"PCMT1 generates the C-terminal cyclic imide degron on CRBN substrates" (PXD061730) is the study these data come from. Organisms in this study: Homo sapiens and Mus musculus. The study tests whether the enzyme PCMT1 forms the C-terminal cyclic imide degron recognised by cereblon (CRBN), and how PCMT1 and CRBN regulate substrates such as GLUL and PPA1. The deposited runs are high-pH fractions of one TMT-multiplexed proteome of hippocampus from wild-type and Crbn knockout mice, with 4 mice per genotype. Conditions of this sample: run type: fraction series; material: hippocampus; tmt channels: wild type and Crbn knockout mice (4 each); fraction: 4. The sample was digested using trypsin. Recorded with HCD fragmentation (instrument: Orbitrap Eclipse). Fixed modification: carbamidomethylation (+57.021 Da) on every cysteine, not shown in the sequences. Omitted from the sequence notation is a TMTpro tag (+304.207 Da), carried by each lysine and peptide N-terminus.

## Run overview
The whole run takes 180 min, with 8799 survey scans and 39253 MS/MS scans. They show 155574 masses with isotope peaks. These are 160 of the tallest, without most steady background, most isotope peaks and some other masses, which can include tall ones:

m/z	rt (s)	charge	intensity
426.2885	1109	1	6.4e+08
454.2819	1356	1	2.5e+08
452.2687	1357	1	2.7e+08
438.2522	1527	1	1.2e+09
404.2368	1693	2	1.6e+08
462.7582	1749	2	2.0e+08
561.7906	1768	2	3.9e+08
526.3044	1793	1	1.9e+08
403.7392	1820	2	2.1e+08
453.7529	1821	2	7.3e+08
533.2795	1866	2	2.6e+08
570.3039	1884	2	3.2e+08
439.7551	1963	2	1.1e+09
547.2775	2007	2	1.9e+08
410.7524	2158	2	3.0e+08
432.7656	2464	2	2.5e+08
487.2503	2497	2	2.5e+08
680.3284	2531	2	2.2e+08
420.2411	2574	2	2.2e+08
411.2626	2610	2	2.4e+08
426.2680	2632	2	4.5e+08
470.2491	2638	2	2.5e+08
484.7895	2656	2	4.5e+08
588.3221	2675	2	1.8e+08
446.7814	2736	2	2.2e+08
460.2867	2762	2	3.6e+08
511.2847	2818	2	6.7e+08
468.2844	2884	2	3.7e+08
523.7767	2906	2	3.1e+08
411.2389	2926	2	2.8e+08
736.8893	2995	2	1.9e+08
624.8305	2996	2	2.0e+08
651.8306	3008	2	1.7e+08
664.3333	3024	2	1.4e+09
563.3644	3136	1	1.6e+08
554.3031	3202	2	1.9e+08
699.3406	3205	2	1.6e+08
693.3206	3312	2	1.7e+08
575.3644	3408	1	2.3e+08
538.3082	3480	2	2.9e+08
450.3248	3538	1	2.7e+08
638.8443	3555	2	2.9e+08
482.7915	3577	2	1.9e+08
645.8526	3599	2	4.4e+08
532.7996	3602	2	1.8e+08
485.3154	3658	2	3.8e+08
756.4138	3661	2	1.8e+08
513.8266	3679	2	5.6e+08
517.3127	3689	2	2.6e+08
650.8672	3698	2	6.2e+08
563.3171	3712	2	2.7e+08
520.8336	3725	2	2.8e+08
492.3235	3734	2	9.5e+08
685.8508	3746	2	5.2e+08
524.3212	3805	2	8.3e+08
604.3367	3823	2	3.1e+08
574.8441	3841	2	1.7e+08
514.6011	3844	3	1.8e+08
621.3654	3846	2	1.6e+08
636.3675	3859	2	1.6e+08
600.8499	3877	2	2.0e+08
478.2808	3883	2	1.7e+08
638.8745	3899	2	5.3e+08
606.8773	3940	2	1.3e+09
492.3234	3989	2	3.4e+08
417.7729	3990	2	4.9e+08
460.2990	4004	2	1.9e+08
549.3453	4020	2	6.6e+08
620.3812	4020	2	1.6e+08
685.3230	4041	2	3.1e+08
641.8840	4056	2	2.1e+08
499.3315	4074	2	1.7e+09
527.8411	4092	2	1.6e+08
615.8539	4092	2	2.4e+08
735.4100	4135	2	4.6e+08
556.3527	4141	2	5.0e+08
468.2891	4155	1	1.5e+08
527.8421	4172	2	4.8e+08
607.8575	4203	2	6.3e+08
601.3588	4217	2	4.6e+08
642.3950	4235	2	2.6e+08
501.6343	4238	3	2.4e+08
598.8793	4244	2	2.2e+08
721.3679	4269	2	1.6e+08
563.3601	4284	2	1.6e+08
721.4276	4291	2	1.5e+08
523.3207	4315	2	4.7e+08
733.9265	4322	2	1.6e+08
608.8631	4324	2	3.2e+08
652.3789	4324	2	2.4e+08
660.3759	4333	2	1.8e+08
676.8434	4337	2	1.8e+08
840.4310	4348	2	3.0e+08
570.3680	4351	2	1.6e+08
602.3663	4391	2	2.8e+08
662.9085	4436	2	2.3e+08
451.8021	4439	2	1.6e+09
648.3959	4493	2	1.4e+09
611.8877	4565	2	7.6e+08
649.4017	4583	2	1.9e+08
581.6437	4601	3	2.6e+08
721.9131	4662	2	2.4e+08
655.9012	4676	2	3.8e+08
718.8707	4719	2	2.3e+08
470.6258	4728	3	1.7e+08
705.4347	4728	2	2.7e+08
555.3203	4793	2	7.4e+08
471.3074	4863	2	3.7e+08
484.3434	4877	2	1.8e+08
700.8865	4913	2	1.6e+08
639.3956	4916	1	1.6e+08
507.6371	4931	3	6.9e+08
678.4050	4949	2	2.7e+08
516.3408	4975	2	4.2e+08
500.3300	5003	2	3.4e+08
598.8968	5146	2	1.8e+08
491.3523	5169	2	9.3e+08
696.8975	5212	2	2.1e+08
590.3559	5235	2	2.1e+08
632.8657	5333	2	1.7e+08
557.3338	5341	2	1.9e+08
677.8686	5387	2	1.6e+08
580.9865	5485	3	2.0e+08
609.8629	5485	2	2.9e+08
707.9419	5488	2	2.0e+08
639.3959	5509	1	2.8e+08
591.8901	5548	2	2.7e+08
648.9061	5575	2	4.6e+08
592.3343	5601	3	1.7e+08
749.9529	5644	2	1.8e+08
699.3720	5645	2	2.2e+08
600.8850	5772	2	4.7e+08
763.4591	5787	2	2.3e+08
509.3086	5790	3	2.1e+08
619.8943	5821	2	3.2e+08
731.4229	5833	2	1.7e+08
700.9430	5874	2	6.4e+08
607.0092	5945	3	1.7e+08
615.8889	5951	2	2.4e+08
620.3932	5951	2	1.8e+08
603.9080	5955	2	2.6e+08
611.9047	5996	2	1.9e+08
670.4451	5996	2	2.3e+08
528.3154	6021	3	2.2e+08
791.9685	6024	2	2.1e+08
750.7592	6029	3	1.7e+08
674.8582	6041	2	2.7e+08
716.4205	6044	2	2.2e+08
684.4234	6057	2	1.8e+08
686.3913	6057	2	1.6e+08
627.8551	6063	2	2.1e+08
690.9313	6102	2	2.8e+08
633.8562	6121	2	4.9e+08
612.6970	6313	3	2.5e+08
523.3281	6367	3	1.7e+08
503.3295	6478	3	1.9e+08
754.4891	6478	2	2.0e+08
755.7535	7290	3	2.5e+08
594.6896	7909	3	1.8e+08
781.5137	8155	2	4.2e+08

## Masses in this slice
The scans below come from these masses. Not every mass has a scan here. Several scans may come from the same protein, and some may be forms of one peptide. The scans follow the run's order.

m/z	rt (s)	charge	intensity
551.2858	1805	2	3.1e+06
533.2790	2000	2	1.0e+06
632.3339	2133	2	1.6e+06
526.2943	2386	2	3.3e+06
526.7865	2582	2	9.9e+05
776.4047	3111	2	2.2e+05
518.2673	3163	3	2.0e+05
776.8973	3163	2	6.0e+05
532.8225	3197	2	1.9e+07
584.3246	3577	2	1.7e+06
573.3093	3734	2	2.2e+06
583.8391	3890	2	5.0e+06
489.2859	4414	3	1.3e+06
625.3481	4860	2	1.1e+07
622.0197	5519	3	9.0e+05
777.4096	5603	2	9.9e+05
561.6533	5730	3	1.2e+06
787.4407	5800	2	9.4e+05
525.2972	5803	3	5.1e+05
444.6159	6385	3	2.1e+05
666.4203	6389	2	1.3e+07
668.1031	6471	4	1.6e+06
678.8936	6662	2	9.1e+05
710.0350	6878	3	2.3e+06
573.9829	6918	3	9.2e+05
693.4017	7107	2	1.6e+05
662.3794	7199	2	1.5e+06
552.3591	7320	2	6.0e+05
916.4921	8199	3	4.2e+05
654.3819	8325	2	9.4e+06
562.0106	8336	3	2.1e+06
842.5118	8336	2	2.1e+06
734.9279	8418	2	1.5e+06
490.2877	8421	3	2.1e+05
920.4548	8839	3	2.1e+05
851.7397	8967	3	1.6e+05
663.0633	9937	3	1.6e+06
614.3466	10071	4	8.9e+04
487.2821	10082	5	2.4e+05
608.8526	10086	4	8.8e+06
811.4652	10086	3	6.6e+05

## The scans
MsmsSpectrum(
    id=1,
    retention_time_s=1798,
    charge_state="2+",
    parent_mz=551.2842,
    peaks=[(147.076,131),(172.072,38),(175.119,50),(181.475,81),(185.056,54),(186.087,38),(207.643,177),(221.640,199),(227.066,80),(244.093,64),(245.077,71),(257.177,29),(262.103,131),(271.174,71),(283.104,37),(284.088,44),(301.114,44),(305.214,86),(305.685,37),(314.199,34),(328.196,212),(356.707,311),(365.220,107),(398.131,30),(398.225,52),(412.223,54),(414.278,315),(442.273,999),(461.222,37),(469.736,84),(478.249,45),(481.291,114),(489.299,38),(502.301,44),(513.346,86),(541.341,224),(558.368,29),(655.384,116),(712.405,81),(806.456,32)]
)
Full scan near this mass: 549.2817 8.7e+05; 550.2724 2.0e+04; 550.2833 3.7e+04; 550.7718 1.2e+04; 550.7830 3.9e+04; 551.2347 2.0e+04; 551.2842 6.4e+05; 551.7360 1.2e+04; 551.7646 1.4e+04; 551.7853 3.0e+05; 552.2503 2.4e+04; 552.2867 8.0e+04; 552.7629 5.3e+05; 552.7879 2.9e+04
Assignment: HVNGQDQ 99%
From: Succinate dehydrogenase [ubiquinone] flavoprotein subunit, mitochondrial (Sdha, Q8K2B3)
Peak assignments:
147.076	y1
172.072	NG internal
186.087	GQ internal
244.093	y2-H2O
245.077	y2-NH3
262.103	y2
301.114	GQD internal
305.214	cleaved tag
356.707	b4++
412.223	b5-NH3++
414.278	a1
442.273	b1
469.736	b6-NH3++
478.249	b6++
513.346	a2
541.341	b2
655.384	b3
712.405	b4

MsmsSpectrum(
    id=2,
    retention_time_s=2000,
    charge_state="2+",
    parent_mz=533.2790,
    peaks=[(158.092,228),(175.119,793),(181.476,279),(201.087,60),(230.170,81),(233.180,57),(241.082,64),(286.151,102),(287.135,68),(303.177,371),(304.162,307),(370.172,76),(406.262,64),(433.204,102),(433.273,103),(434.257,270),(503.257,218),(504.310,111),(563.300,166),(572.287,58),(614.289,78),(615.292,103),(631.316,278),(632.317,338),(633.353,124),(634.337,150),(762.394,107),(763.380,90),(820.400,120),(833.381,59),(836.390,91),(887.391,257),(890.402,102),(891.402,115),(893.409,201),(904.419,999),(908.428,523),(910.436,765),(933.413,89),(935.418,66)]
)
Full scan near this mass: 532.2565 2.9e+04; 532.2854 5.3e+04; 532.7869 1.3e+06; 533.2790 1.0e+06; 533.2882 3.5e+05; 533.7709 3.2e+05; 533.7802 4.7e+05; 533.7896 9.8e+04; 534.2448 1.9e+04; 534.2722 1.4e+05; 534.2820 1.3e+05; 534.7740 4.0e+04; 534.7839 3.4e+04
Assignment: EEAEGAR 95%
From: E3 ubiquitin-protein ligase TRIM35 (Trim35, Q8C006) (or a close relative)
Peak assignments:
158.092	y1-NH3
175.119	y1
286.151	y3-NH3
303.177	y3
406.262	a1
434.257	b1
503.257	y5
563.300	b2
614.289	y6-H2O
634.337	b3
763.380	b4
820.400	b5

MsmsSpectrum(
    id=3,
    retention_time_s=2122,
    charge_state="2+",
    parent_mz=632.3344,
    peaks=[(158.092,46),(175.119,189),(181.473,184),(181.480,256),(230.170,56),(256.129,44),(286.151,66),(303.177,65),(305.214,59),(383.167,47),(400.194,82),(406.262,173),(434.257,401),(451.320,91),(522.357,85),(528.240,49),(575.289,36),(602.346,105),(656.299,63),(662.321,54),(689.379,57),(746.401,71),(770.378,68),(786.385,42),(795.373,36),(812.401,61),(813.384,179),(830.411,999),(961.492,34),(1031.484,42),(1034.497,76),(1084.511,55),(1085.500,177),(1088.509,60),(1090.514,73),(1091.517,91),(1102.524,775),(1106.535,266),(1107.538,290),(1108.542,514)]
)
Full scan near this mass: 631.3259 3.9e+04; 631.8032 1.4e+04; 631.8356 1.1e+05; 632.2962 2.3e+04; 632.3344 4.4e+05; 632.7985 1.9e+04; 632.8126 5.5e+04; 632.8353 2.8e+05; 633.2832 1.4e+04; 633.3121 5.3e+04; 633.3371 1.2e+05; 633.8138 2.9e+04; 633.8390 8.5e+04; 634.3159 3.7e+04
Assignment: EPASGTNQR 99%
From: COP9 signalosome complex subunit 7a (Cops7a, Q9CZ04)
Peak assignments:
158.092	y1-NH3
175.119	y1
256.129	PAS internal
286.151	y2-NH3
303.177	y2
305.214	cleaved tag
400.194	y3-NH3
406.262	a1
434.257	b1
528.240	PASGTN internal
575.289	y5
602.346	b3
662.321	y6
689.379	b4
746.401	b5
812.401	y8-H2O
813.384	y8-NH3
830.411	y8
961.492	b7

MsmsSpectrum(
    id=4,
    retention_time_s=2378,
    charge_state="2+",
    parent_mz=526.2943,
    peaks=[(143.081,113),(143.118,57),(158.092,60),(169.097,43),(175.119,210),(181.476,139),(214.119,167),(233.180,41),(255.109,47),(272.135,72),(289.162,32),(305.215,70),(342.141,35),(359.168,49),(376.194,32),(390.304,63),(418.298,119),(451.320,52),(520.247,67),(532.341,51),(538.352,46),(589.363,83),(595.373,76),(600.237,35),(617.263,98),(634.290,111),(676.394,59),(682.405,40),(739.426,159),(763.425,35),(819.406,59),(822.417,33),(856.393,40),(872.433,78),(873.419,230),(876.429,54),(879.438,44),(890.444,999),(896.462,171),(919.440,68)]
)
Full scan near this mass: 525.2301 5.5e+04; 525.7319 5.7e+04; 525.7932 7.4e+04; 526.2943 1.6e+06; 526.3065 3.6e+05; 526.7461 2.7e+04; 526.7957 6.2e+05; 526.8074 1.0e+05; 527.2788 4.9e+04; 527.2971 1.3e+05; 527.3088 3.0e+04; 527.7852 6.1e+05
Assignment: INGSSNR 85%; alternatively LNGSSNR 15%
I/L variants: identical fragment masses.
From: Large neutral amino acids transporter small subunit 4 (Slc43a2, Q8CGA3) (or a close relative)
Peak assignments (top candidate):
158.092	y1-NH3
175.119	y1
272.135	y2-NH3
289.162	y2
305.215	cleaved tag
359.168	y3-NH3
376.194	y3
390.304	a1
418.298	b1
520.247	y5
532.341	b2
589.363	b3
617.263	y6-NH3
634.290	y6
676.394	b4
763.425	b5

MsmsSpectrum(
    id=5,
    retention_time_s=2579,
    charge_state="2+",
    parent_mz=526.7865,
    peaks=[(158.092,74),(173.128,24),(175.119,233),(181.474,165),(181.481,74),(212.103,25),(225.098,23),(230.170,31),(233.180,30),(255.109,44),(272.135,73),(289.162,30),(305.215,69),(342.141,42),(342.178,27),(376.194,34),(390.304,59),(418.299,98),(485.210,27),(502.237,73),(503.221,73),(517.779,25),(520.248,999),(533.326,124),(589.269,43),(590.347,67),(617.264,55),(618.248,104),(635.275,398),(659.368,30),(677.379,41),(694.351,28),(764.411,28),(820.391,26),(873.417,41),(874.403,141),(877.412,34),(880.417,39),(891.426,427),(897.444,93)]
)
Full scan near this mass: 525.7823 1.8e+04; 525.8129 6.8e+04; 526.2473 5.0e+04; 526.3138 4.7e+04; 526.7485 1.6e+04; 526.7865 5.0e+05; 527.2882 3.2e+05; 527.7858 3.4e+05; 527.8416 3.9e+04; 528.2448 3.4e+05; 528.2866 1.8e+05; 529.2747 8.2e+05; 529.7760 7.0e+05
Assignment: IN(+0.98)GSSNR 50%; alternatively LN(+0.98)GSSNR 50%
I/L variants: identical fragment masses.
From: Large neutral amino acids transporter small subunit 4 (Slc43a2, Q8CGA3) (or a close relative)
Peak assignments (top candidate):
158.092	y1-NH3
175.119	y1
272.135	y2-NH3
289.162	y2
305.215	cleaved tag
376.194	y3
390.304	a1
418.299	b1
502.237	y5-H2O
503.221	y5-NH3
517.779	p-H2O++
520.248	y5
533.326	b2
590.347	b3
617.264	y6-H2O
618.248	y6-NH3
635.275	y6
659.368	b4-H2O
677.379	b4
764.411	b5

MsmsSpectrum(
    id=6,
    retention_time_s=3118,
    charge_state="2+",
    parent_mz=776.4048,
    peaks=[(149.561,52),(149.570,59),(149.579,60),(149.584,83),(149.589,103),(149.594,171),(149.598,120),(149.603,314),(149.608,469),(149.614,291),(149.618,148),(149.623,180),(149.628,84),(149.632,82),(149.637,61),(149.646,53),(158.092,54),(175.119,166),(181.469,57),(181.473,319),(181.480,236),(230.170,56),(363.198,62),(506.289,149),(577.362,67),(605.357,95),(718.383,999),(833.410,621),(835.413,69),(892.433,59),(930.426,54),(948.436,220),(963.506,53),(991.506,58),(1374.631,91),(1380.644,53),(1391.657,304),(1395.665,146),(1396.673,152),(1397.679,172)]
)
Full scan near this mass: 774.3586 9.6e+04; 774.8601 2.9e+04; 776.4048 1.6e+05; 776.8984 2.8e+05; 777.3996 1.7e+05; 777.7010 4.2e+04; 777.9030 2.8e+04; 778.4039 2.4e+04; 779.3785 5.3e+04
Assignment: SNVNDGVAQSTR 99%
From: Triosephosphate isomerase (Tpi1, P17751)
Peak assignments:
158.092	y1-NH3
175.119	y1
363.198	y3
506.289	b2
577.362	a3
605.357	b3
718.383	y7
833.410	y8
930.426	y9-NH3

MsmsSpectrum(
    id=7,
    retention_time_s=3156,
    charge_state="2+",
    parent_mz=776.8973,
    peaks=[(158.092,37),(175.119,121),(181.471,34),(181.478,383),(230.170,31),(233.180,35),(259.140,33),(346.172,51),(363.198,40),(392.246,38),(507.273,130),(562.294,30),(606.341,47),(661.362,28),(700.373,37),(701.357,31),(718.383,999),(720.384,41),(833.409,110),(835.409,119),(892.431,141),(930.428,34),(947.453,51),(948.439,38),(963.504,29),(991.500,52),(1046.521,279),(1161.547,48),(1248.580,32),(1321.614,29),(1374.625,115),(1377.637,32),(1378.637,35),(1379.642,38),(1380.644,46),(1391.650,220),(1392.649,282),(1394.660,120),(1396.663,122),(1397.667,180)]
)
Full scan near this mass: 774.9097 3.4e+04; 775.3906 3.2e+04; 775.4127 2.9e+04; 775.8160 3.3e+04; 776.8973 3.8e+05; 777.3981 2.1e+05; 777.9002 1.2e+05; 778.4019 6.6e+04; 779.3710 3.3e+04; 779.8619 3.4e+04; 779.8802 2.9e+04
Compared with scan 6, the neutral mass is about 0.98 Da heavier. The peaks in common include that scan's y1, y3, y7 and y8. Moved by the same mass: that scan's b2 to 507.273, b3 to 606.341.
Assignment: SN(+0.98)VNDGVAQSTR 99%
From: Triosephosphate isomerase (Tpi1, P17751)
Peak assignments:
158.092	y1-NH3
175.119	y1
259.140	y2-NH3
346.172	y3-NH3
363.198	y3
392.246	b1
507.273	b2
562.294	y5
606.341	b3
661.362	y6
700.373	y7-H2O
701.357	y7-NH3
718.383	y7
720.384	b4
833.409	y8
835.409	b5
892.431	b6
930.428	y9-NH3
947.453	y9
963.504	a7
991.500	b7
1046.521	y10
1161.547	y11

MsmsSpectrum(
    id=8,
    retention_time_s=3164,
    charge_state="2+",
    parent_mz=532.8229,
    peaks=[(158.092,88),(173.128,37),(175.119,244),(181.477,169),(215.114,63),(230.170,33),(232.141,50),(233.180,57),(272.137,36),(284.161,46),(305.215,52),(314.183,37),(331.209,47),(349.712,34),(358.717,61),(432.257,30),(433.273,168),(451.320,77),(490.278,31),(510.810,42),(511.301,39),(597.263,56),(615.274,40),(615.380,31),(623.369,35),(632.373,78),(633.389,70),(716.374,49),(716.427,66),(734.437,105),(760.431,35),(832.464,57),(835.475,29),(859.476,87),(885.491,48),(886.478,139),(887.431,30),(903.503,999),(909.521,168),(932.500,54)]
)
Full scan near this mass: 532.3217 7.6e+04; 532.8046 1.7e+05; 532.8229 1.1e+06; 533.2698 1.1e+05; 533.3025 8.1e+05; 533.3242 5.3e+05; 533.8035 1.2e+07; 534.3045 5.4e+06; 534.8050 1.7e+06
Assignment: QVTTVGR 98%
From: Large neutral amino acids transporter small subunit 4 (Slc43a2, Q8CGA3)
Peak assignments:
158.092	y1-NH3
175.119	y1
215.114	y2-NH3
232.141	y2
305.215	cleaved tag
314.183	y3-NH3
331.209	y3
432.257	y4
433.273	b1
615.380	b3-H2O
632.373	y6
633.389	b3
716.427	b4-H2O
734.437	b4

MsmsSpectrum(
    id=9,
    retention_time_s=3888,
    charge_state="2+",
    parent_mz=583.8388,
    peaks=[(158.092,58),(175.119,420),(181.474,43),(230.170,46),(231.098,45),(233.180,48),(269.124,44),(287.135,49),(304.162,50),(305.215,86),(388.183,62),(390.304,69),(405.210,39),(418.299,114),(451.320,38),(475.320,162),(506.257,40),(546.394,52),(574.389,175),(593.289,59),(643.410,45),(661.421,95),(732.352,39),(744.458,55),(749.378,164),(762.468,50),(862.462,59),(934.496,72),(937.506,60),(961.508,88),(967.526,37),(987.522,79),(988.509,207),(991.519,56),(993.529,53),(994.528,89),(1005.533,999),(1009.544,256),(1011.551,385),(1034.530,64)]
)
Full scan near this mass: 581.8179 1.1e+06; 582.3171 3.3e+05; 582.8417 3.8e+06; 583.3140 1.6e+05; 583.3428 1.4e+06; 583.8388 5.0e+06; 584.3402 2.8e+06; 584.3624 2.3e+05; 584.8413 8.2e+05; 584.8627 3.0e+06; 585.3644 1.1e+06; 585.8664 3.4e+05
Assignment: LGVSTTER 99%
From: Methionine--tRNA ligase, mitochondrial (Mars2, Q499X9)
Peak assignments:
158.092	y1-NH3
175.119	y1
287.135	y2-NH3
304.162	y2
305.215	cleaved tag
388.183	y3-NH3
390.304	a1
405.210	y3
418.299	b1
475.320	b2
506.257	y4
546.394	a3
574.389	b3
593.289	y5
643.410	b4-H2O
661.421	b4
732.352	y7-NH3
744.458	b5-H2O
749.378	y7
762.468	b5

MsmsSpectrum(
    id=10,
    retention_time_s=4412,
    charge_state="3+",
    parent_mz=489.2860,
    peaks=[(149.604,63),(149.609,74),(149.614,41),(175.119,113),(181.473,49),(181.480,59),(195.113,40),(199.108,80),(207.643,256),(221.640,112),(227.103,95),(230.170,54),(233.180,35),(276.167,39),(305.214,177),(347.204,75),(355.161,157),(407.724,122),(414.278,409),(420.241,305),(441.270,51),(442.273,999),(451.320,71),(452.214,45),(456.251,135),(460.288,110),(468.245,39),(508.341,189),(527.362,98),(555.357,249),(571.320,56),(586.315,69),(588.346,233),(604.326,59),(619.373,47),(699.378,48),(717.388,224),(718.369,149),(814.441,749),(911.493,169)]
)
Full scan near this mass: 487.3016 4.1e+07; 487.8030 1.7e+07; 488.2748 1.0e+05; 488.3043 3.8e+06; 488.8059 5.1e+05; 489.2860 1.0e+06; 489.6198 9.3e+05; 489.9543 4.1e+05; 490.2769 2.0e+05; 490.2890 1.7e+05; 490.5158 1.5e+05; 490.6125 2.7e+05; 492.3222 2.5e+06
Assignment: HLPPEQLATR 99%
From: Succinate dehydrogenase [ubiquinone] flavoprotein subunit, mitochondrial (Sdha, Q8K2B3)
Peak assignments:
175.119	y1
195.113	PP internal
199.108	PE-CO internal
221.640	b1++
227.103	PE internal
276.167	y2
305.214	cleaved tag
347.204	y3
355.161	PEQ internal
407.724	y7++
414.278	a1
442.273	b1
452.214	PPEQ internal
456.251	y8++
460.288	y4
468.245	PEQL internal
527.362	a2
555.357	b2
571.320	y5-NH3
588.346	y5
699.378	y6-H2O
717.388	y6
814.441	y7
911.493	y8

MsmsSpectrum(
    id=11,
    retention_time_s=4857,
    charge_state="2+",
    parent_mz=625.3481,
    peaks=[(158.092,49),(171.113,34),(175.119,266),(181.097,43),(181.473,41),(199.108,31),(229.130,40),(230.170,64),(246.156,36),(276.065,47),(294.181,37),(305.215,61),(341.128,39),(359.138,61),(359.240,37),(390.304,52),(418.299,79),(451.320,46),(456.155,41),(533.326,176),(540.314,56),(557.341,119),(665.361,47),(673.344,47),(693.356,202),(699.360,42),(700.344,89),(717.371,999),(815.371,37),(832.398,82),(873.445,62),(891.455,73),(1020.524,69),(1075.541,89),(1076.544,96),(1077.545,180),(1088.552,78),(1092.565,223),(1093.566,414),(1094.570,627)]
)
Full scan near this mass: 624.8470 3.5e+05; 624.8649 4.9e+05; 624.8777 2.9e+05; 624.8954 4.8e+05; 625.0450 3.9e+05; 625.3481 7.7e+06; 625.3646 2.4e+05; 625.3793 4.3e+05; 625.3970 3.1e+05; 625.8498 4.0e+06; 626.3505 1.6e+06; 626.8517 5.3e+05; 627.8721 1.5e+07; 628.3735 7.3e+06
Assignment: IDCPTLAR 99%
From: cGMP-dependent 3',5'-cyclic phosphodiesterase (Pde2a, Q922S4)
Peak assignments:
158.092	y1-NH3
171.113	PT-CO internal
175.119	y1
181.097	PT-H2O internal
199.108	PT internal
229.130	y2-NH3
246.156	y2
276.065	DC internal
305.215	cleaved tag
341.128	CPT-H2O internal
359.138	CPT internal
359.240	y3
390.304	a1
418.299	b1
533.326	b2
540.314	y5-NH3
557.341	y5
665.361	a3
693.356	b3
699.360	y6-H2O
700.344	y6-NH3
717.371	y6
815.371	y7-NH3
832.398	y7
873.445	b5-H2O
891.455	b5

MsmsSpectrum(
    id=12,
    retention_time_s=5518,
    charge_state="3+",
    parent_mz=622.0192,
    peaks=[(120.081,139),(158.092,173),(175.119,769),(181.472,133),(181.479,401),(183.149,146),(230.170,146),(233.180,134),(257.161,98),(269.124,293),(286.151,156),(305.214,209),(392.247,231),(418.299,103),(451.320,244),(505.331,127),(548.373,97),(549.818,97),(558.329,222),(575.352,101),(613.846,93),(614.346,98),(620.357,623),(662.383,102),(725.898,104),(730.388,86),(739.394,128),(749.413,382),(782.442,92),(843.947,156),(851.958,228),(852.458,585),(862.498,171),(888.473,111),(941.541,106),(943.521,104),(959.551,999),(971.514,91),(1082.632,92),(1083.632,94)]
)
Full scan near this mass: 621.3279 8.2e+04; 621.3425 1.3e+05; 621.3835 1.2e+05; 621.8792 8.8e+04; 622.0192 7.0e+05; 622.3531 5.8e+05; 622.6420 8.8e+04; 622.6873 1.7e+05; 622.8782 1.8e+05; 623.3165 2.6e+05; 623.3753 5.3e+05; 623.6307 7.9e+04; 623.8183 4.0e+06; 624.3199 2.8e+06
Assignment: SIDERPLSSSTLVR 99%
From: Heat shock factor protein 1 (Hsf1, P38532)
Peak assignments:
158.092	y1-NH3
175.119	y1
257.161	y2-NH3
286.151	ER internal
305.214	cleaved tag
392.247	b1
505.331	b2
575.352	y5
613.846	y11-H2O++
614.346	y11-H2O++ M+1
620.357	b3
662.383	y6
730.388	b11-H2O++
739.394	b11++
862.498	y8
888.473	b5-NH3
941.541	y9-H2O
959.551	y9

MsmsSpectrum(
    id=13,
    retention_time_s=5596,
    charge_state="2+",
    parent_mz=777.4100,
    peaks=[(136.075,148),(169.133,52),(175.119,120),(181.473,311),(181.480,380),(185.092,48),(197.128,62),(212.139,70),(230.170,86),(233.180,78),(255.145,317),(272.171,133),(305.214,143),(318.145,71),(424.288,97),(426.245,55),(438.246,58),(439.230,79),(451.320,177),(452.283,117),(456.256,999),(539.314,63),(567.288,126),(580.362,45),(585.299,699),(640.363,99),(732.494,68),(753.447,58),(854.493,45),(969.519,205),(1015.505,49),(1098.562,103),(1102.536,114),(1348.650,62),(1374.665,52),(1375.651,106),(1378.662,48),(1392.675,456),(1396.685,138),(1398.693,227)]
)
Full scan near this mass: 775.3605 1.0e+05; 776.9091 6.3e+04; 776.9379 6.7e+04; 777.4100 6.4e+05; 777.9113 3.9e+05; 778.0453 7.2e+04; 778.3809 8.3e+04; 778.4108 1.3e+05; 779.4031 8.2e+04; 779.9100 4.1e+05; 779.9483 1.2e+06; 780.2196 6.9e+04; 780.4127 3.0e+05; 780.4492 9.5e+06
Assignment: FSTLTDEPSPR 99%
From: GTPase-activating protein and VPS9 domain-containing protein 1 (Gapvd1, Q6PAR5)
Peak assignments:
175.119	y1
185.092	PS internal
255.145	y2-NH3
272.171	y2
305.214	cleaved tag
424.288	a1
438.246	y4-H2O
439.230	y4-NH3
452.283	b1
456.256	y4
539.314	b2
567.288	y5-H2O
585.299	y5
640.363	b3
753.447	b4
854.493	b5
969.519	b6
1015.505	y9
1098.562	b7
1102.536	y10

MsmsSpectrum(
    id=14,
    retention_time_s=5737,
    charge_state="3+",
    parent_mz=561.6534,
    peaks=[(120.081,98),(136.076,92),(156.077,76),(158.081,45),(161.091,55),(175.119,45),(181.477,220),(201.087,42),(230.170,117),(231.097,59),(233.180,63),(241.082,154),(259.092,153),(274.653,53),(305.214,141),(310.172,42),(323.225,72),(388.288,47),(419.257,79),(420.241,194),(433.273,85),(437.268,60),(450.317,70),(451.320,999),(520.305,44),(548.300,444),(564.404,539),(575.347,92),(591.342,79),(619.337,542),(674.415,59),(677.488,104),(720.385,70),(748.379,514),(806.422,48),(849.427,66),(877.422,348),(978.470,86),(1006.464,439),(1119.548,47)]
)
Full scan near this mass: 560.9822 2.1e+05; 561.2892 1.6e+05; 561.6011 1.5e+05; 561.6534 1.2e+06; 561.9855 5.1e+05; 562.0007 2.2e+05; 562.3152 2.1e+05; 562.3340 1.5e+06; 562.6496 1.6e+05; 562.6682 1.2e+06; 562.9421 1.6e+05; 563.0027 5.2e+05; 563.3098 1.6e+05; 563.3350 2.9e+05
Assignment: N(+0.98)QAEEELIK 90%; alternatively NQ(+0.98)AEEELIK 10%
Same sequence; the site is what is uncertain.
From: Myc box-dependent-interacting protein 1 (Bin1, O08539)
Peak assignments (top candidate):
201.087	AE internal
231.097	EE-CO internal
241.082	EE-H2O internal
259.092	EE internal
305.214	cleaved tag
420.241	b1
451.320	y1
520.305	a2
548.300	b2
564.404	y2
591.342	a3
619.337	b3
677.488	y3
720.385	a4
748.379	b4
849.427	a5
877.422	b5
978.470	a6
1006.464	b6
1119.548	b7

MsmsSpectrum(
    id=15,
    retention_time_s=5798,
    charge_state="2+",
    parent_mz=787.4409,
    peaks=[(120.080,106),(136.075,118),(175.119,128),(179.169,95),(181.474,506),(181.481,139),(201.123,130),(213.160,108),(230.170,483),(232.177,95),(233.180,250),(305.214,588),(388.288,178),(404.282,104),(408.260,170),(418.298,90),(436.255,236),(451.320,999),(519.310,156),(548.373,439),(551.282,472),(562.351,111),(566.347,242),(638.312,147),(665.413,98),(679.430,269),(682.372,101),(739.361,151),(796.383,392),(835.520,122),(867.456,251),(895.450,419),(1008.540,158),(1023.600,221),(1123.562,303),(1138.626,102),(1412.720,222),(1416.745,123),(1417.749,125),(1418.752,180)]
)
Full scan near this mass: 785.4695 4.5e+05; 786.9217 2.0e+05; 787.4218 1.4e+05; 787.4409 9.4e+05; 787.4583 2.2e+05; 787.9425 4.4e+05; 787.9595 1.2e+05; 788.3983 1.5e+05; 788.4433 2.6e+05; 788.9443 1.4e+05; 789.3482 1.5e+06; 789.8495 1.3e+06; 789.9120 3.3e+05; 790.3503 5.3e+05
Assignment: MDSTGVLDK 99%
From: Adenylate cyclase type 2 (Adcy2, Q80TL1)
Peak assignments:
213.160	VL internal
305.214	cleaved tag
408.260	a1
436.255	b1
451.320	y1
551.282	b2
566.347	y2
638.312	b3
679.430	y3
739.361	b4
796.383	b5
835.520	y5
867.456	a6
895.450	b6
1008.540	b7
1023.600	y7
1123.562	b8
1138.626	y8

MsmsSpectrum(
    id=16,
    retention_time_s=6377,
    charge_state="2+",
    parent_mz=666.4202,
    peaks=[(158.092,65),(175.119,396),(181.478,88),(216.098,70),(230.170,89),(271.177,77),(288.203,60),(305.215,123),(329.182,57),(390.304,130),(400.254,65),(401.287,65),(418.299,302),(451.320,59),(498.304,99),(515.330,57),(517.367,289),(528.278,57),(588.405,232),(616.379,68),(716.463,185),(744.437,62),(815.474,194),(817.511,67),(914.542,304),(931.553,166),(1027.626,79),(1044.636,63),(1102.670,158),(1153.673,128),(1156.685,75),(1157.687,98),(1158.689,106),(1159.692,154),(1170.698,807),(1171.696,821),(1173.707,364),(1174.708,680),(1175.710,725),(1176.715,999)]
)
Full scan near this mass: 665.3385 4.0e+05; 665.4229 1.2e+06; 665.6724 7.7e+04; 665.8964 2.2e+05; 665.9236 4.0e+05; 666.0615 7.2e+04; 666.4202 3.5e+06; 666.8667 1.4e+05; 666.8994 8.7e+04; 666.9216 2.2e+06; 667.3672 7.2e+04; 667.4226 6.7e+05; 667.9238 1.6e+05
Assignment: LVAQTNLLR 99%
From: Myc box-dependent-interacting protein 1 (Bin1, O08539)
Peak assignments:
158.092	y1-NH3
175.119	y1
271.177	y2-NH3
288.203	y2
305.215	cleaved tag
329.182	TNL internal
390.304	a1
401.287	y3
418.299	b1
498.304	y4-NH3
515.330	y4
517.367	b2
588.405	b3
616.379	y5
716.463	b4
744.437	y6
815.474	y7
817.511	b5
914.542	y8
931.553	b6
1044.636	b7

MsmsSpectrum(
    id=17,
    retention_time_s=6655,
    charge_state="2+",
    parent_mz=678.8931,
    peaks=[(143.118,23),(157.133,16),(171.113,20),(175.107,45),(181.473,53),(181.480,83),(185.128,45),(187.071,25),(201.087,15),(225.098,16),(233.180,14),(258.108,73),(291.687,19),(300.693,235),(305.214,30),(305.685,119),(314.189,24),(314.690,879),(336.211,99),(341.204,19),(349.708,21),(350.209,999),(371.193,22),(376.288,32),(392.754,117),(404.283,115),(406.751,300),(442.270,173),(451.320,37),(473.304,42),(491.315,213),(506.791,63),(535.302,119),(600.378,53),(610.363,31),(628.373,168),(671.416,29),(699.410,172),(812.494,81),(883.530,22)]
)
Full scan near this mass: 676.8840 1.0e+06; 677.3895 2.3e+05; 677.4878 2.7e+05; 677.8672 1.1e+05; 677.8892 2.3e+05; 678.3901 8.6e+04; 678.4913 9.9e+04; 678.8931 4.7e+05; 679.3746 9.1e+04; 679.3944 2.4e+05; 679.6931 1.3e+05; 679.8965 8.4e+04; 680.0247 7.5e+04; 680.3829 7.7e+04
Assignment: VSHALAEGLGV 99%
From: Triosephosphate isomerase (Tpi1, P17751)
Peak assignments:
175.107	y2
258.108	AEG internal
305.214	cleaved tag
371.193	LAEG internal
376.288	a1
404.283	b1
406.751	b5++
442.270	b6++
473.304	b2-H2O
491.315	b2
506.791	b7++
535.302	b8++
600.378	a3
610.363	b3-H2O
628.373	b3
671.416	a4
699.410	b4
812.494	b5
883.530	b6

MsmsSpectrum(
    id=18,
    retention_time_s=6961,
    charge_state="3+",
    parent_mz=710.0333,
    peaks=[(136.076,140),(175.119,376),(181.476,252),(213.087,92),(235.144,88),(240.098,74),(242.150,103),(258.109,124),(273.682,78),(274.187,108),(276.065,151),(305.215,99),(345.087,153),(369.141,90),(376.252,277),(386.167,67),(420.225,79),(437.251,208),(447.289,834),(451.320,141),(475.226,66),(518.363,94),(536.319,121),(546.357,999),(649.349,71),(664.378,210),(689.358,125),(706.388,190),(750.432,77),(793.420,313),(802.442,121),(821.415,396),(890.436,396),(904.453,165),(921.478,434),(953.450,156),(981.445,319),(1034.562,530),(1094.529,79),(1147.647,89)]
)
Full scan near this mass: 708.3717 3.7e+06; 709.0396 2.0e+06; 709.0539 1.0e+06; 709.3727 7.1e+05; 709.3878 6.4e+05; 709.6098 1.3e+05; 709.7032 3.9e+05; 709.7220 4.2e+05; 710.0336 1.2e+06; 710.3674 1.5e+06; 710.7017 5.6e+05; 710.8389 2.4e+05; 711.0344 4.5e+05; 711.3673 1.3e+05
Assignment: AAVCDCILQEQVYVR 99%
From: Large ribosomal subunit protein mL65 (Mrps30, Q9D0G0)
Peak assignments:
136.076	imm Y
175.119	y1
240.098	QE-H2O internal
242.150	LQ internal
258.109	QE internal
274.187	y2
276.065	CD internal
305.215	cleaved tag
376.252	b1
386.167	QEQ internal
420.225	y3-NH3
437.251	y3
447.289	b2
518.363	a3
536.319	y4
546.357	b3
664.378	y5
706.388	b4
793.420	y6
821.415	b5
904.453	y7-NH3
921.478	y7
953.450	a6
981.445	b6
1034.562	y8
1094.529	b7
1147.647	y9

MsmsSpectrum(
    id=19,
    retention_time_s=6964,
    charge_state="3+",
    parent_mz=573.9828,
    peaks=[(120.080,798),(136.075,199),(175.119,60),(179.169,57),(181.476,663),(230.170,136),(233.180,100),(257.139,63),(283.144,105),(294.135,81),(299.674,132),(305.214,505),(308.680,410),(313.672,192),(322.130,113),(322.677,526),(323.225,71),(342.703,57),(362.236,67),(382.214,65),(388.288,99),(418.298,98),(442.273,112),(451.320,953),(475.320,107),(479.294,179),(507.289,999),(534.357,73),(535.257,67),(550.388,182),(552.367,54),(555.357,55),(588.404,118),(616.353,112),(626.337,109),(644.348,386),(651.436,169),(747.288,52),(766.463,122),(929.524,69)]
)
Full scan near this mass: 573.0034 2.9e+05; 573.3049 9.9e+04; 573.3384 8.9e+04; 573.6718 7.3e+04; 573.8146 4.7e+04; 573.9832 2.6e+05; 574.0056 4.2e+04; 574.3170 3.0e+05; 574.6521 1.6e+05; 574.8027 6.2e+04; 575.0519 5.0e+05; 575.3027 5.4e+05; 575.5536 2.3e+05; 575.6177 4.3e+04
Assignment: W(+15.99)HFYDTVK 90%
From: Succinate dehydrogenase [ubiquinone] flavoprotein subunit, mitochondrial (Sdha, Q8K2B3)
Peak assignments:
120.080	imm F
136.075	imm Y
305.214	cleaved tag
313.672	b2-H2O++
322.677	b2++
451.320	y1
479.294	a1
507.289	b1
535.257	b5++
550.388	y2
616.353	a2
626.337	b2-H2O
644.348	b2
651.436	y3
766.463	y4
929.524	y5

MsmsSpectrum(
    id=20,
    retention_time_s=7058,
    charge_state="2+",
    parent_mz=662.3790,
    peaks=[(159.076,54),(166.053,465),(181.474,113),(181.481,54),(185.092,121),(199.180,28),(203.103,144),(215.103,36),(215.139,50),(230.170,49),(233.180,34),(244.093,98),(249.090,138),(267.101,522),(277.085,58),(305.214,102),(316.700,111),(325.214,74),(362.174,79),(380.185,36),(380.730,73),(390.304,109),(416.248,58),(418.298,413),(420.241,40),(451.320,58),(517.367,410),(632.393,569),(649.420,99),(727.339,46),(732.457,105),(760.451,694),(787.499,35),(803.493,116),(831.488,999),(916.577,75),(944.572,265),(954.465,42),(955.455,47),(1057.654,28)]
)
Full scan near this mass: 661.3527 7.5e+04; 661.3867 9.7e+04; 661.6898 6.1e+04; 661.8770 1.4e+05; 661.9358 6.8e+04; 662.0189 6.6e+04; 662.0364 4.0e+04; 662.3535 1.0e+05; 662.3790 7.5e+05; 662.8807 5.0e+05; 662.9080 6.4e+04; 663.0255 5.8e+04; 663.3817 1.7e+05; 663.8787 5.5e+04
Assignment: LVDQALLTM(+15.99) 99%
From: Myc box-dependent-interacting protein 1 (Bin1, O08539)
Peak assignments:
166.053	y1
203.103	y2-CH4SO
215.103	VD internal
215.139	LT internal
244.093	DQ internal
249.090	y2-H2O
267.101	y2
305.214	cleaved tag
362.174	y3-H2O
380.185	y3
390.304	a1
418.298	b1
517.367	b2
632.393	b3
732.457	a4
760.451	b4
803.493	a5
831.488	b5
916.577	a6
944.572	b6
1057.654	b7

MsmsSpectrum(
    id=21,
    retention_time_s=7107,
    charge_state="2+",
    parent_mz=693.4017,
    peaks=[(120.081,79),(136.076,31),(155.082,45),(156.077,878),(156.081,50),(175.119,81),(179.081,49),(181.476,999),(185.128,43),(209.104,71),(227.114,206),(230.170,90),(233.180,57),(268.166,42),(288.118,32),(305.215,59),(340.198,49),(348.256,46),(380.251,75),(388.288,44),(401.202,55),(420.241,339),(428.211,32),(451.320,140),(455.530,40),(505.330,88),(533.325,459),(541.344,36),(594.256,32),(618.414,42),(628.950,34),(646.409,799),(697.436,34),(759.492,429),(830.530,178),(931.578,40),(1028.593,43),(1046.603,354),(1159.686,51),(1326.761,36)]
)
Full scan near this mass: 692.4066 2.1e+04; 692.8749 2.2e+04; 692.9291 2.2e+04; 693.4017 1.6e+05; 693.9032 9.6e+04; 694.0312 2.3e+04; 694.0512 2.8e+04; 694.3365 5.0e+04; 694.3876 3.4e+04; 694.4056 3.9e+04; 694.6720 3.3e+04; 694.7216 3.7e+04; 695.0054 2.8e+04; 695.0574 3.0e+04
Assignment: DIILATDLAH 99%
From: cGMP-dependent 3',5'-cyclic phosphodiesterase (Pde2a, Q922S4)
Peak assignments:
156.077	y1
185.128	LA internal
209.104	y2-H2O
227.114	y2
288.118	ATD internal
305.215	cleaved tag
340.198	y3
401.202	LATD internal
420.241	b1
505.330	a2
533.325	b2
618.414	a3
646.409	b3
759.492	b4
830.530	b5
931.578	b6
1028.593	b7-H2O
1046.603	b7
1159.686	b8

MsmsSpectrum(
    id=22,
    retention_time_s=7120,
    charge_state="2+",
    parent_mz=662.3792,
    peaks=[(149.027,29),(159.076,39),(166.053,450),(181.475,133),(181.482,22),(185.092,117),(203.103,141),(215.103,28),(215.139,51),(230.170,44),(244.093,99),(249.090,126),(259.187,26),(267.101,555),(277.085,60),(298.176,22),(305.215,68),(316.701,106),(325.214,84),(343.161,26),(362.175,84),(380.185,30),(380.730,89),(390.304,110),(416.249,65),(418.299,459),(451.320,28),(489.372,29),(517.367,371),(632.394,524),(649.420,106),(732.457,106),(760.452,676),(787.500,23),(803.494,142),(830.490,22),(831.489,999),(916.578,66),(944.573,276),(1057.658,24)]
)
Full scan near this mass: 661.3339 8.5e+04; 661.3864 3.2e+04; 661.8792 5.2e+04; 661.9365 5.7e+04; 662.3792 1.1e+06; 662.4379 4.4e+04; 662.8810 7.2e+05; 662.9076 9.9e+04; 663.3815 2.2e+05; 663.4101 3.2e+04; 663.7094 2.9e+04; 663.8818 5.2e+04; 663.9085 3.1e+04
The same precursor as scan 20. Recurring here: scan 20's b3, b4, b5, b6, b7, y1, y2 and y3.
Assignment: LVDQALLTM(+15.99) 99%
From: Myc box-dependent-interacting protein 1 (Bin1, O08539)
Peak assignments:
166.053	y1
203.103	y2-CH4SO
215.103	VD internal
215.139	LT internal
244.093	DQ internal
249.090	y2-H2O
267.101	y2
305.215	cleaved tag
343.161	VDQ internal
362.175	y3-H2O
380.185	y3
390.304	a1
418.299	b1
489.372	a2
517.367	b2
632.394	b3
732.457	a4
760.452	b4
803.494	a5
831.489	b5
916.578	a6
944.573	b6
1057.658	b7

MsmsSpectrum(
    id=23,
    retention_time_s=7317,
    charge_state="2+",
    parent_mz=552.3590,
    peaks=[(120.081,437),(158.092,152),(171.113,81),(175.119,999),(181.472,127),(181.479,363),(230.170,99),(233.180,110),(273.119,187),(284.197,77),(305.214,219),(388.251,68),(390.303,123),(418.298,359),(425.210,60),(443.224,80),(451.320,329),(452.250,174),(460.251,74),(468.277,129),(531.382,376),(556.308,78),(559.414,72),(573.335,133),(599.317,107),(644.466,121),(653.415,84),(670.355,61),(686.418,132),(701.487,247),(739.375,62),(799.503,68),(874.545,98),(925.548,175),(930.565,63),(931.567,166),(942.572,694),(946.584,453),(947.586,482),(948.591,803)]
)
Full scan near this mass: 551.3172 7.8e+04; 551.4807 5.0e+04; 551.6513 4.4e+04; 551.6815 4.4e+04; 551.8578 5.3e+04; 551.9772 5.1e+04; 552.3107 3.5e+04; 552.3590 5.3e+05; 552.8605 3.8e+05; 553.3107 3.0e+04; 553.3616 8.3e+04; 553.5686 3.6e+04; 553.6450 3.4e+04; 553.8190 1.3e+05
Assignment: LLLGLDR 50%; alternatively IIIGIDR 50%
I/L variants: identical fragment masses.
From: Cyclin-dependent kinase 5 activator 1 (Cdk5r1, P61809)
Peak assignments (top candidate):
158.092	y1-NH3
175.119	y1
273.119	y2-NH3
284.197	LLG internal
305.214	cleaved tag
390.303	a1
418.298	b1
443.224	y4-NH3
460.251	y4
531.382	b2
556.308	y5-NH3
573.335	y5
644.466	b3
686.418	y6
701.487	b4

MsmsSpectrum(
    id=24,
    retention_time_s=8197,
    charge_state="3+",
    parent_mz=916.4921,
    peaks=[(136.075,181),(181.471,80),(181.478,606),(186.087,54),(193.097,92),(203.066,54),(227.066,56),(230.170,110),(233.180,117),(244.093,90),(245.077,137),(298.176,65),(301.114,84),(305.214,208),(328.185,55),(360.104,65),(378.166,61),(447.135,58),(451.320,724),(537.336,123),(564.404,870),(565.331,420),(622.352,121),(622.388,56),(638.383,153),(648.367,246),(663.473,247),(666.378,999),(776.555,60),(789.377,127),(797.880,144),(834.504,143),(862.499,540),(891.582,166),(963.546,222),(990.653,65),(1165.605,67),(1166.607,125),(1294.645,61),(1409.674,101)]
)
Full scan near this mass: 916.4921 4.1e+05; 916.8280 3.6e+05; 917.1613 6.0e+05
Assignment: PYTPVTSDEDQGYVDLVIK 99%
From: NADH-cytochrome b5 reductase 1 (Cyb5r1, Q9DB73)
Peak assignments:
136.075	imm Y
186.087	QG internal
203.066	SD internal
227.066	DE-H2O internal
244.093	DQ internal
245.077	DE internal
298.176	TPV internal
301.114	DQG internal
305.214	cleaved tag
328.185	VDL internal
360.104	DED internal
378.166	YVD internal
447.135	SDED internal
451.320	y1
537.336	a2
564.404	y2
565.331	b2
638.383	a3
648.367	b3-H2O
663.473	y3
666.378	b3
776.555	y4
834.504	a5
862.499	b5
891.582	y5
963.546	b6
990.653	y6
1165.605	b8
1294.645	b9
1409.674	b10

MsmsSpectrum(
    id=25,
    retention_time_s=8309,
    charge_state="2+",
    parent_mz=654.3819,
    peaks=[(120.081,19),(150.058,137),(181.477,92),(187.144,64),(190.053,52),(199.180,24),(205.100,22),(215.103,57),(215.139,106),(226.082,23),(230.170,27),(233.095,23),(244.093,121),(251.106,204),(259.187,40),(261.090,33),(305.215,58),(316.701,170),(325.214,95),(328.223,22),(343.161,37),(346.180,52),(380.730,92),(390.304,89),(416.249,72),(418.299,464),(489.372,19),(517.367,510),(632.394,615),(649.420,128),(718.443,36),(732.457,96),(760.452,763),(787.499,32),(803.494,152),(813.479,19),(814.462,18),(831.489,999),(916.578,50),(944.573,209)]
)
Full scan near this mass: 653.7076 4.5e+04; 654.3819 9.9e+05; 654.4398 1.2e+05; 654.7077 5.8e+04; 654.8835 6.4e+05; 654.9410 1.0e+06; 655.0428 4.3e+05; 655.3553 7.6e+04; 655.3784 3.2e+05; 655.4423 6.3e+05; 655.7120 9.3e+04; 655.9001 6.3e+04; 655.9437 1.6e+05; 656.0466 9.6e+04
Compared with scan 20, this peptide measures about 15.99 Da lighter. Shared peaks include scan 20's b1, b2, b3, b4, b5 and b6. Shifted by that mass: scan 20's y1 to 150.058, y2 to 251.106.
Assignment: LVDQALLTM 99%
From: Myc box-dependent-interacting protein 1 (Bin1, O08539)
Peak assignments:
150.058	y1
187.144	LT-CO internal
215.103	VD internal
215.139	LT internal
233.095	y2-H2O
244.093	DQ internal
251.106	y2
305.215	cleaved tag
328.223	LLT internal
343.161	VDQ internal
346.180	y3-H2O
390.304	a1
418.299	b1
489.372	a2
517.367	b2
632.394	b3
732.457	a4
760.452	b4
803.494	a5
813.479	b5-H2O
814.462	b5-NH3
831.489	b5
916.578	a6
944.573	b6

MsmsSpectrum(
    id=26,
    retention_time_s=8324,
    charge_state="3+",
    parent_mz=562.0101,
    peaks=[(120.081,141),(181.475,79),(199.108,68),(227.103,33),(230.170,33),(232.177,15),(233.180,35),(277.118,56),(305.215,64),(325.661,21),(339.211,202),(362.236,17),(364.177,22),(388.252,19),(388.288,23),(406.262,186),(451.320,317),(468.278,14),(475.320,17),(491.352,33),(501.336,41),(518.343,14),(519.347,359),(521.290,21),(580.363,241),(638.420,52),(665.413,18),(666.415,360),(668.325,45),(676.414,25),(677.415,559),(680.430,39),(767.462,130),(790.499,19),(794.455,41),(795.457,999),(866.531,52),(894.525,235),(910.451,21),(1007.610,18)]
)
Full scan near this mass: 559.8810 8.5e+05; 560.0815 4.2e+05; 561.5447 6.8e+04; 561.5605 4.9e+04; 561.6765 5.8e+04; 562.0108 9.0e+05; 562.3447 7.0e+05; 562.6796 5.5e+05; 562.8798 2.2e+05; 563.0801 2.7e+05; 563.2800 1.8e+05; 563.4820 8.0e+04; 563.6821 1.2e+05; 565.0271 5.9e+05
Assignment: TIFEVLPEK 99%
From: Serotransferrin (Tf, Q921I1)
Peak assignments:
120.081	imm F
199.108	PE-CO internal
227.103	PE internal
277.118	FE internal
305.215	cleaved tag
339.211	y3++
406.262	b1
451.320	y1
491.352	a2
501.336	b2-H2O
519.347	b2
580.363	y2
638.420	a3
666.415	b3
677.415	y3
767.462	a4
790.499	y4
795.457	b4
866.531	a5
894.525	b5
1007.610	b6

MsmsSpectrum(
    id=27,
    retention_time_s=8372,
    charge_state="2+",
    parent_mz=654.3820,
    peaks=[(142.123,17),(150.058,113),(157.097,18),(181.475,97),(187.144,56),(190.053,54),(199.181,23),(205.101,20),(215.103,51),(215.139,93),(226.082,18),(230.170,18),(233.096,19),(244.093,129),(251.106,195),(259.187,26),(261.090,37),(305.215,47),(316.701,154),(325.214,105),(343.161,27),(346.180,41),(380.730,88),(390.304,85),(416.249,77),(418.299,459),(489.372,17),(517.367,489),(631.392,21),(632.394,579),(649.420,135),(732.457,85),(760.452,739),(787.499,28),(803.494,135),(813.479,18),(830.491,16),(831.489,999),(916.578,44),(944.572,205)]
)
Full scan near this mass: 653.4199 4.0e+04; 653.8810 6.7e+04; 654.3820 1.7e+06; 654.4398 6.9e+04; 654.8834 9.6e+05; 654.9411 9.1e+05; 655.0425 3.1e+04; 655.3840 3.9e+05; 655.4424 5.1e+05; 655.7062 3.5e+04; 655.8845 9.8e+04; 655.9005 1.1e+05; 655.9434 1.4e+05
The same precursor as scan 25. The peaks in common include scan 25's b1, b2, b3, b4, b5, b6, y1 and y2.
Assignment: LVDQALLTM 99%
From: Myc box-dependent-interacting protein 1 (Bin1, O08539)
Peak assignments:
150.058	y1
187.144	LT-CO internal
215.103	VD internal
215.139	LT internal
233.096	y2-H2O
244.093	DQ internal
251.106	y2
305.215	cleaved tag
343.161	VDQ internal
346.180	y3-H2O
390.304	a1
418.299	b1
489.372	a2
517.367	b2
632.394	b3
732.457	a4
760.452	b4
803.494	a5
813.479	b5-H2O
831.489	b5
916.578	a6
944.572	b6

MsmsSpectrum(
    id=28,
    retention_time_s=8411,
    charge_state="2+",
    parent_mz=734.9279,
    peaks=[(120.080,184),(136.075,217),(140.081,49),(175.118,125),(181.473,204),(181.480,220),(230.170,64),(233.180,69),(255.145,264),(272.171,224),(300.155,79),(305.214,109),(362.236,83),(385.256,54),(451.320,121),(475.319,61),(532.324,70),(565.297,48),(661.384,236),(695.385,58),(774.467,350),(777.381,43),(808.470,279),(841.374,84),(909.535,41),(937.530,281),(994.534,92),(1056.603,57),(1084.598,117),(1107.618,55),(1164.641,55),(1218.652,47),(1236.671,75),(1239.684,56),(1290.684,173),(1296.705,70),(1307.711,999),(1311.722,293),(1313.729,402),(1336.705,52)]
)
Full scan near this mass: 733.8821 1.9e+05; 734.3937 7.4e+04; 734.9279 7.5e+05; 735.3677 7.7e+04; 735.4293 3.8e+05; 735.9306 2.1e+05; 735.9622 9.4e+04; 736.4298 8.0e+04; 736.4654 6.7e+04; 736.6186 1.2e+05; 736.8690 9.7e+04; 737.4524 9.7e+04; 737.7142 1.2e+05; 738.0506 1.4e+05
Assignment: GLGELYFLPR 99%
From: Methionine--tRNA ligase, mitochondrial (Mars2, Q499X9)
Peak assignments:
120.080	imm F
136.075	imm Y
175.118	y1
255.145	y2-NH3
272.171	y2
300.155	LGE internal
305.214	cleaved tag
362.236	b1
385.256	y3
475.319	b2
532.324	y4
661.384	b4
695.385	y5
774.467	b5
808.470	y6
909.535	a6
937.530	b6
994.534	y8
1056.603	a7
1084.598	b7
1107.618	y9

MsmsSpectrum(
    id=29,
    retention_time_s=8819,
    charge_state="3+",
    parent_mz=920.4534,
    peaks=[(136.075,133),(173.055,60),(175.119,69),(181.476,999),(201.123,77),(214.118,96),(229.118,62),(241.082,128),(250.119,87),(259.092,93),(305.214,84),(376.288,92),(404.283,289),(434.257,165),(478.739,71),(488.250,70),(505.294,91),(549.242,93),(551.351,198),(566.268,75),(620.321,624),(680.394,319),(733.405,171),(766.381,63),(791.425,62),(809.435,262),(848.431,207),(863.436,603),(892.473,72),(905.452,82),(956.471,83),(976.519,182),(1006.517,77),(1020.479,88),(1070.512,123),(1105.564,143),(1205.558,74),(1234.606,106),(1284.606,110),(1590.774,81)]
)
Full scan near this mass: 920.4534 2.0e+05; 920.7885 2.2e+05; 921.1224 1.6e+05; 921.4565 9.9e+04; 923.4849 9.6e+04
Assignment: VFEEM(+15.99)NVDLQEELPSLW(+3.99)NSR 85%; alternatively another sequence or form 15%
From: Myc box-dependent-interacting protein 1 (Bin1, O08539)
Peak assignments:
175.119	y1
201.123	SL internal
214.118	NV internal
229.118	DL internal
241.082	EE-H2O internal
259.092	EE internal
305.214	cleaved tag
376.288	a1
404.283	b1
488.250	PSLW(+3.99) internal
549.242	y4-NH3
551.351	b2
566.268	y4
680.394	b3
766.381	y6
791.425	b4-H2O
809.435	b4
863.436	y7
892.473	b5-CH4SO
956.471	b5
976.519	y8
1006.517	b6-CH4SO
1070.512	b6
1105.564	y9
1234.606	y10
1284.606	b8
1590.774	y13

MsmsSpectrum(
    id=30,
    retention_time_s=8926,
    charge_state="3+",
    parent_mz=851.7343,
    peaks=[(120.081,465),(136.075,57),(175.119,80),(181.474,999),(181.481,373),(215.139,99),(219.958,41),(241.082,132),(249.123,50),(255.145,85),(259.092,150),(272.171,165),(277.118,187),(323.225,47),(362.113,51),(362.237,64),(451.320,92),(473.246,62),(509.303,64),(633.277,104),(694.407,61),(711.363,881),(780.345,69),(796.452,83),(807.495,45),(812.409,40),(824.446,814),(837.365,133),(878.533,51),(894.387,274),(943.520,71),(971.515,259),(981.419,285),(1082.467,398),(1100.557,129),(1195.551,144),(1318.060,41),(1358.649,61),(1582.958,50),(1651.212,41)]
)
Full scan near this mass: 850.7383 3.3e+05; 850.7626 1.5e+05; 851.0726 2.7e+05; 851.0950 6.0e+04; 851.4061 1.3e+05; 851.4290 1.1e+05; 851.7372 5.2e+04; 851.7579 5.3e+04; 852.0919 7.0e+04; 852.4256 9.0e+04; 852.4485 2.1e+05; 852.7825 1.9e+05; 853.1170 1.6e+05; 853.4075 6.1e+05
Assignment: GFSDIFEEEITSGGFCGGSPR 99%
From: DENN domain-containing protein 1B (Dennd1b, Q3U1T9)
Peak assignments:
120.081	imm F
175.119	y1
215.139	IT internal
241.082	EE-H2O internal
249.123	FE-CO internal
255.145	y2-NH3
259.092	EE internal
272.171	y2
277.118	FE internal
362.113	CGGS internal
362.237	b1
473.246	y5
509.303	b2
633.277	y6
711.363	b4
780.345	y7
796.452	a5
824.446	b5
837.365	y8
894.387	y9
943.520	a6
971.515	b6
981.419	y10
1082.467	y11
1100.557	b7
1195.551	y12
1358.649	b9

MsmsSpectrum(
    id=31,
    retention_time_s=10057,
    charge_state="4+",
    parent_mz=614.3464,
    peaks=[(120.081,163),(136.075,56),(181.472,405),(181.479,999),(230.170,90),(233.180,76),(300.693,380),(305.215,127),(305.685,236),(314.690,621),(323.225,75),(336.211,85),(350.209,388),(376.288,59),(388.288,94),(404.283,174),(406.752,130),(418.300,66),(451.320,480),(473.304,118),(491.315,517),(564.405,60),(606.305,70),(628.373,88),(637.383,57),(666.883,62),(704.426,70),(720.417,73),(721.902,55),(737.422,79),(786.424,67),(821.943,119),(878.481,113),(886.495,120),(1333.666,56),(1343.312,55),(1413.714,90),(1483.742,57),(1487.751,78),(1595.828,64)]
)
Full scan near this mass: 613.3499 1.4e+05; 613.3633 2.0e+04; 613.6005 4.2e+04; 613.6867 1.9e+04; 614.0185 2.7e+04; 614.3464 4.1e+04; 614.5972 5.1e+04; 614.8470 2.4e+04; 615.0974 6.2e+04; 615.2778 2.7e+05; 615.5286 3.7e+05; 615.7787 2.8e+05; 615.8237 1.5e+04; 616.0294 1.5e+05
Compared with scan 17, the neutral mass is about 1097.58 Da heavier. The peaks in common include scan 17's b1, b2, b3 and b5++.
Assignment: VSHALAEGLGVIACIGEK and a sodium ion in place of a proton (+21.982 Da), position not fixed by the fragments 90%
From: Triosephosphate isomerase (Tpi1, P17751)
Peak assignments:
305.215	cleaved tag
305.685	b3-H2O++
314.690	b3++
350.209	b4++
376.288	a1
404.283	b1
406.752	b5++
451.320	y1
473.304	b2-H2O
491.315	b2
628.373	b3
637.383	y3
737.422	b12++
786.424	y12++
821.943	y13++
878.481	y14++

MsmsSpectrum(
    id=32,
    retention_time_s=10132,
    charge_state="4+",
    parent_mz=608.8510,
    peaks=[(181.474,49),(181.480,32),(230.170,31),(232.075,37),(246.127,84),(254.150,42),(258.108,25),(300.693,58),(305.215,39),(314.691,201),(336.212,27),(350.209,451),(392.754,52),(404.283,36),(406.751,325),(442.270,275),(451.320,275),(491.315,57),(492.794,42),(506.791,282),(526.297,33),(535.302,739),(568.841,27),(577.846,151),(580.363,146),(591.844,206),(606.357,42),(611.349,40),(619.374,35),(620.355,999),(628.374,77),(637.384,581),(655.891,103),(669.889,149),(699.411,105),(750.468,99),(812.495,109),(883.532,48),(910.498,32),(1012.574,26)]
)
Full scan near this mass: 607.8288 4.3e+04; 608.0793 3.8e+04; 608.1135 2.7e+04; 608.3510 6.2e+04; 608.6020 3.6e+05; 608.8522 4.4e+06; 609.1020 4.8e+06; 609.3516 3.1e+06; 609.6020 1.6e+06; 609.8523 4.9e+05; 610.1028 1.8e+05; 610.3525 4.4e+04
Against scan 31, the neutral mass is about 21.98 Da lighter. Recurring here: scan 31's b1, b2, b3, b3++, b4++, b5++, y1 and y3.
Assignment: VSHALAEGLGVIACIGEK 99%
From: Triosephosphate isomerase (Tpi1, P17751)
Peak assignments:
232.075	AC internal
258.108	AEG internal
305.215	cleaved tag
314.691	b3++
350.209	b4++
404.283	b1
406.751	b5++
442.270	b6++
451.320	y1
491.315	b2
506.791	b7++
526.297	b8-H2O++
535.302	b8++
580.363	y2
591.844	b9++
611.349	b10-H2O++
619.374	y3-H2O
620.355	b10++
628.374	b3
637.384	y3
669.889	b11++
699.411	b4
750.468	y4
812.495	b5
883.532	b6
910.498	y5
1012.574	b7

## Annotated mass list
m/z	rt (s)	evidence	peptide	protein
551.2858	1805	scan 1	HVNGQDQ	Sdha
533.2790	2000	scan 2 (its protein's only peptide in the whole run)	EEAEGAR	Trim35 (or a close relative) (rests on one peptide)
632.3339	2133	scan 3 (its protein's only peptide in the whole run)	EPASGTNQR	Cops7a (rests on one peptide)
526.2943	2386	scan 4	INGSSNR	Slc43a2 (or a close relative)
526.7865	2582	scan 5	IN(+0.98)GSSNR (I or L uncertain)	Slc43a2 (or a close relative)
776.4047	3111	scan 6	SNVNDGVAQSTR	Tpi1
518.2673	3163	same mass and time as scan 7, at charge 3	SN(+0.98)VNDGVAQSTR	Tpi1
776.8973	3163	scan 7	SN(+0.98)VNDGVAQSTR	Tpi1
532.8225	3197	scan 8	QVTTVGR	Slc43a2
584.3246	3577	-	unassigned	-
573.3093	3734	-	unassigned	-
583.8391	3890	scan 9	LGVSTTER	Mars2
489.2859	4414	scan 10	HLPPEQLATR	Sdha
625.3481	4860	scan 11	IDCPTLAR	Pde2a
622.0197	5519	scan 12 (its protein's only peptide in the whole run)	SIDERPLSSSTLVR	Hsf1 (rests on one peptide)
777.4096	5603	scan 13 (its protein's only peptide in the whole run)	FSTLTDEPSPR	Gapvd1 (rests on one peptide)
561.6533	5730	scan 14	N(+0.98)QAEEELIK (site uncertain)	Bin1
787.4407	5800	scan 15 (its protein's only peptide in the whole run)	MDSTGVLDK	Adcy2 (rests on one peptide)
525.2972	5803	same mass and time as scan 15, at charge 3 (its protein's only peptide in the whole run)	MDSTGVLDK	Adcy2 (rests on one peptide)
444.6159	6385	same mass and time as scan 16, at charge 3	LVAQTNLLR	Bin1
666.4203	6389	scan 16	LVAQTNLLR	Bin1
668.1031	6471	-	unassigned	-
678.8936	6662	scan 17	VSHALAEGLGV	Tpi1
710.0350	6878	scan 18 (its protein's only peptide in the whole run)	AAVCDCILQEQVYVR	Mrps30 (rests on one peptide)
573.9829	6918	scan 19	W(+15.99)HFYDTVK	Sdha
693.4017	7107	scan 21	DIILATDLAH	Pde2a
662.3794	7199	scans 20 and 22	LVDQALLTM(+15.99)	Bin1
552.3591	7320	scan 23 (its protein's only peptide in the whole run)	LLLGLDR (I or L uncertain)	Cdk5r1 (rests on one peptide)
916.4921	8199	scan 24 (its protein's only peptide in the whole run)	PYTPVTSDEDQGYVDLVIK	Cyb5r1 (rests on one peptide)
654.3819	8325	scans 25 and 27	LVDQALLTM	Bin1
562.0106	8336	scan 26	TIFEVLPEK	Tf
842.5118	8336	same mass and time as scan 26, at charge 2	TIFEVLPEK	Tf
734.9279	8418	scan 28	GLGELYFLPR	Mars2
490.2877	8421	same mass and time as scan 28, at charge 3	GLGELYFLPR	Mars2
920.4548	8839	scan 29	VFEEM(+15.99)NVDLQEELPSLW(+3.99)NSR	Bin1
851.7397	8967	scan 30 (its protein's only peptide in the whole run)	GFSDIFEEEITSGGFCGGSPR	Dennd1b (rests on one peptide)
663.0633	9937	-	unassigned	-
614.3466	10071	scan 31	VSHALAEGLGVIACIGEK with a sodium ion in place of a proton (+21.982 Da) (unlocalised)	Tpi1
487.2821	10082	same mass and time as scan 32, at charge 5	VSHALAEGLGVIACIGEK	Tpi1
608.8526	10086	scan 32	VSHALAEGLGVIACIGEK	Tpi1
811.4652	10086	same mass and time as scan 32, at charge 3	VSHALAEGLGVIACIGEK	Tpi1

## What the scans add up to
- Scans 1, 10 and 19: 3 peptides of Succinate dehydrogenase [ubiquinone] flavoprotein subunit, mitochondrial (Sdha, Q8K2B3). These scans cover residues 121-128, 370-379 and 424-430 of its 664 residues.
- Scans 4, 5 and 8: 2 peptides of Large neutral amino acids transporter small subunit 4 (Slc43a2, Q8CGA3). These scans cover residues 265-271 and 558-564 of its 568 residues. 1 of the peptides could also come from a close relative.
- Scans 6, 7, 17, 31 and 32: 3 peptides of Triosephosphate isomerase (Tpi1, P17751). These scans cover residues 114-131 and 195-206 of its 249 residues.
- Scans 9 and 28: 2 peptides of Methionine--tRNA ligase, mitochondrial (Mars2, Q499X9). These scans cover residues 532-549 of its 586 residues.
- Scans 11 and 21: 2 peptides of cGMP-dependent 3',5'-cyclic phosphodiesterase (Pde2a, Q922S4). These scans cover residues 633-640 and 762-771 of its 939 residues.
- Scans 14, 16, 20, 22, 25, 27 and 29: 4 peptides of Myc box-dependent-interacting protein 1 (Bin1, O08539). These scans cover residues 118-126, 194-211 and 215-234 of its 588 residues.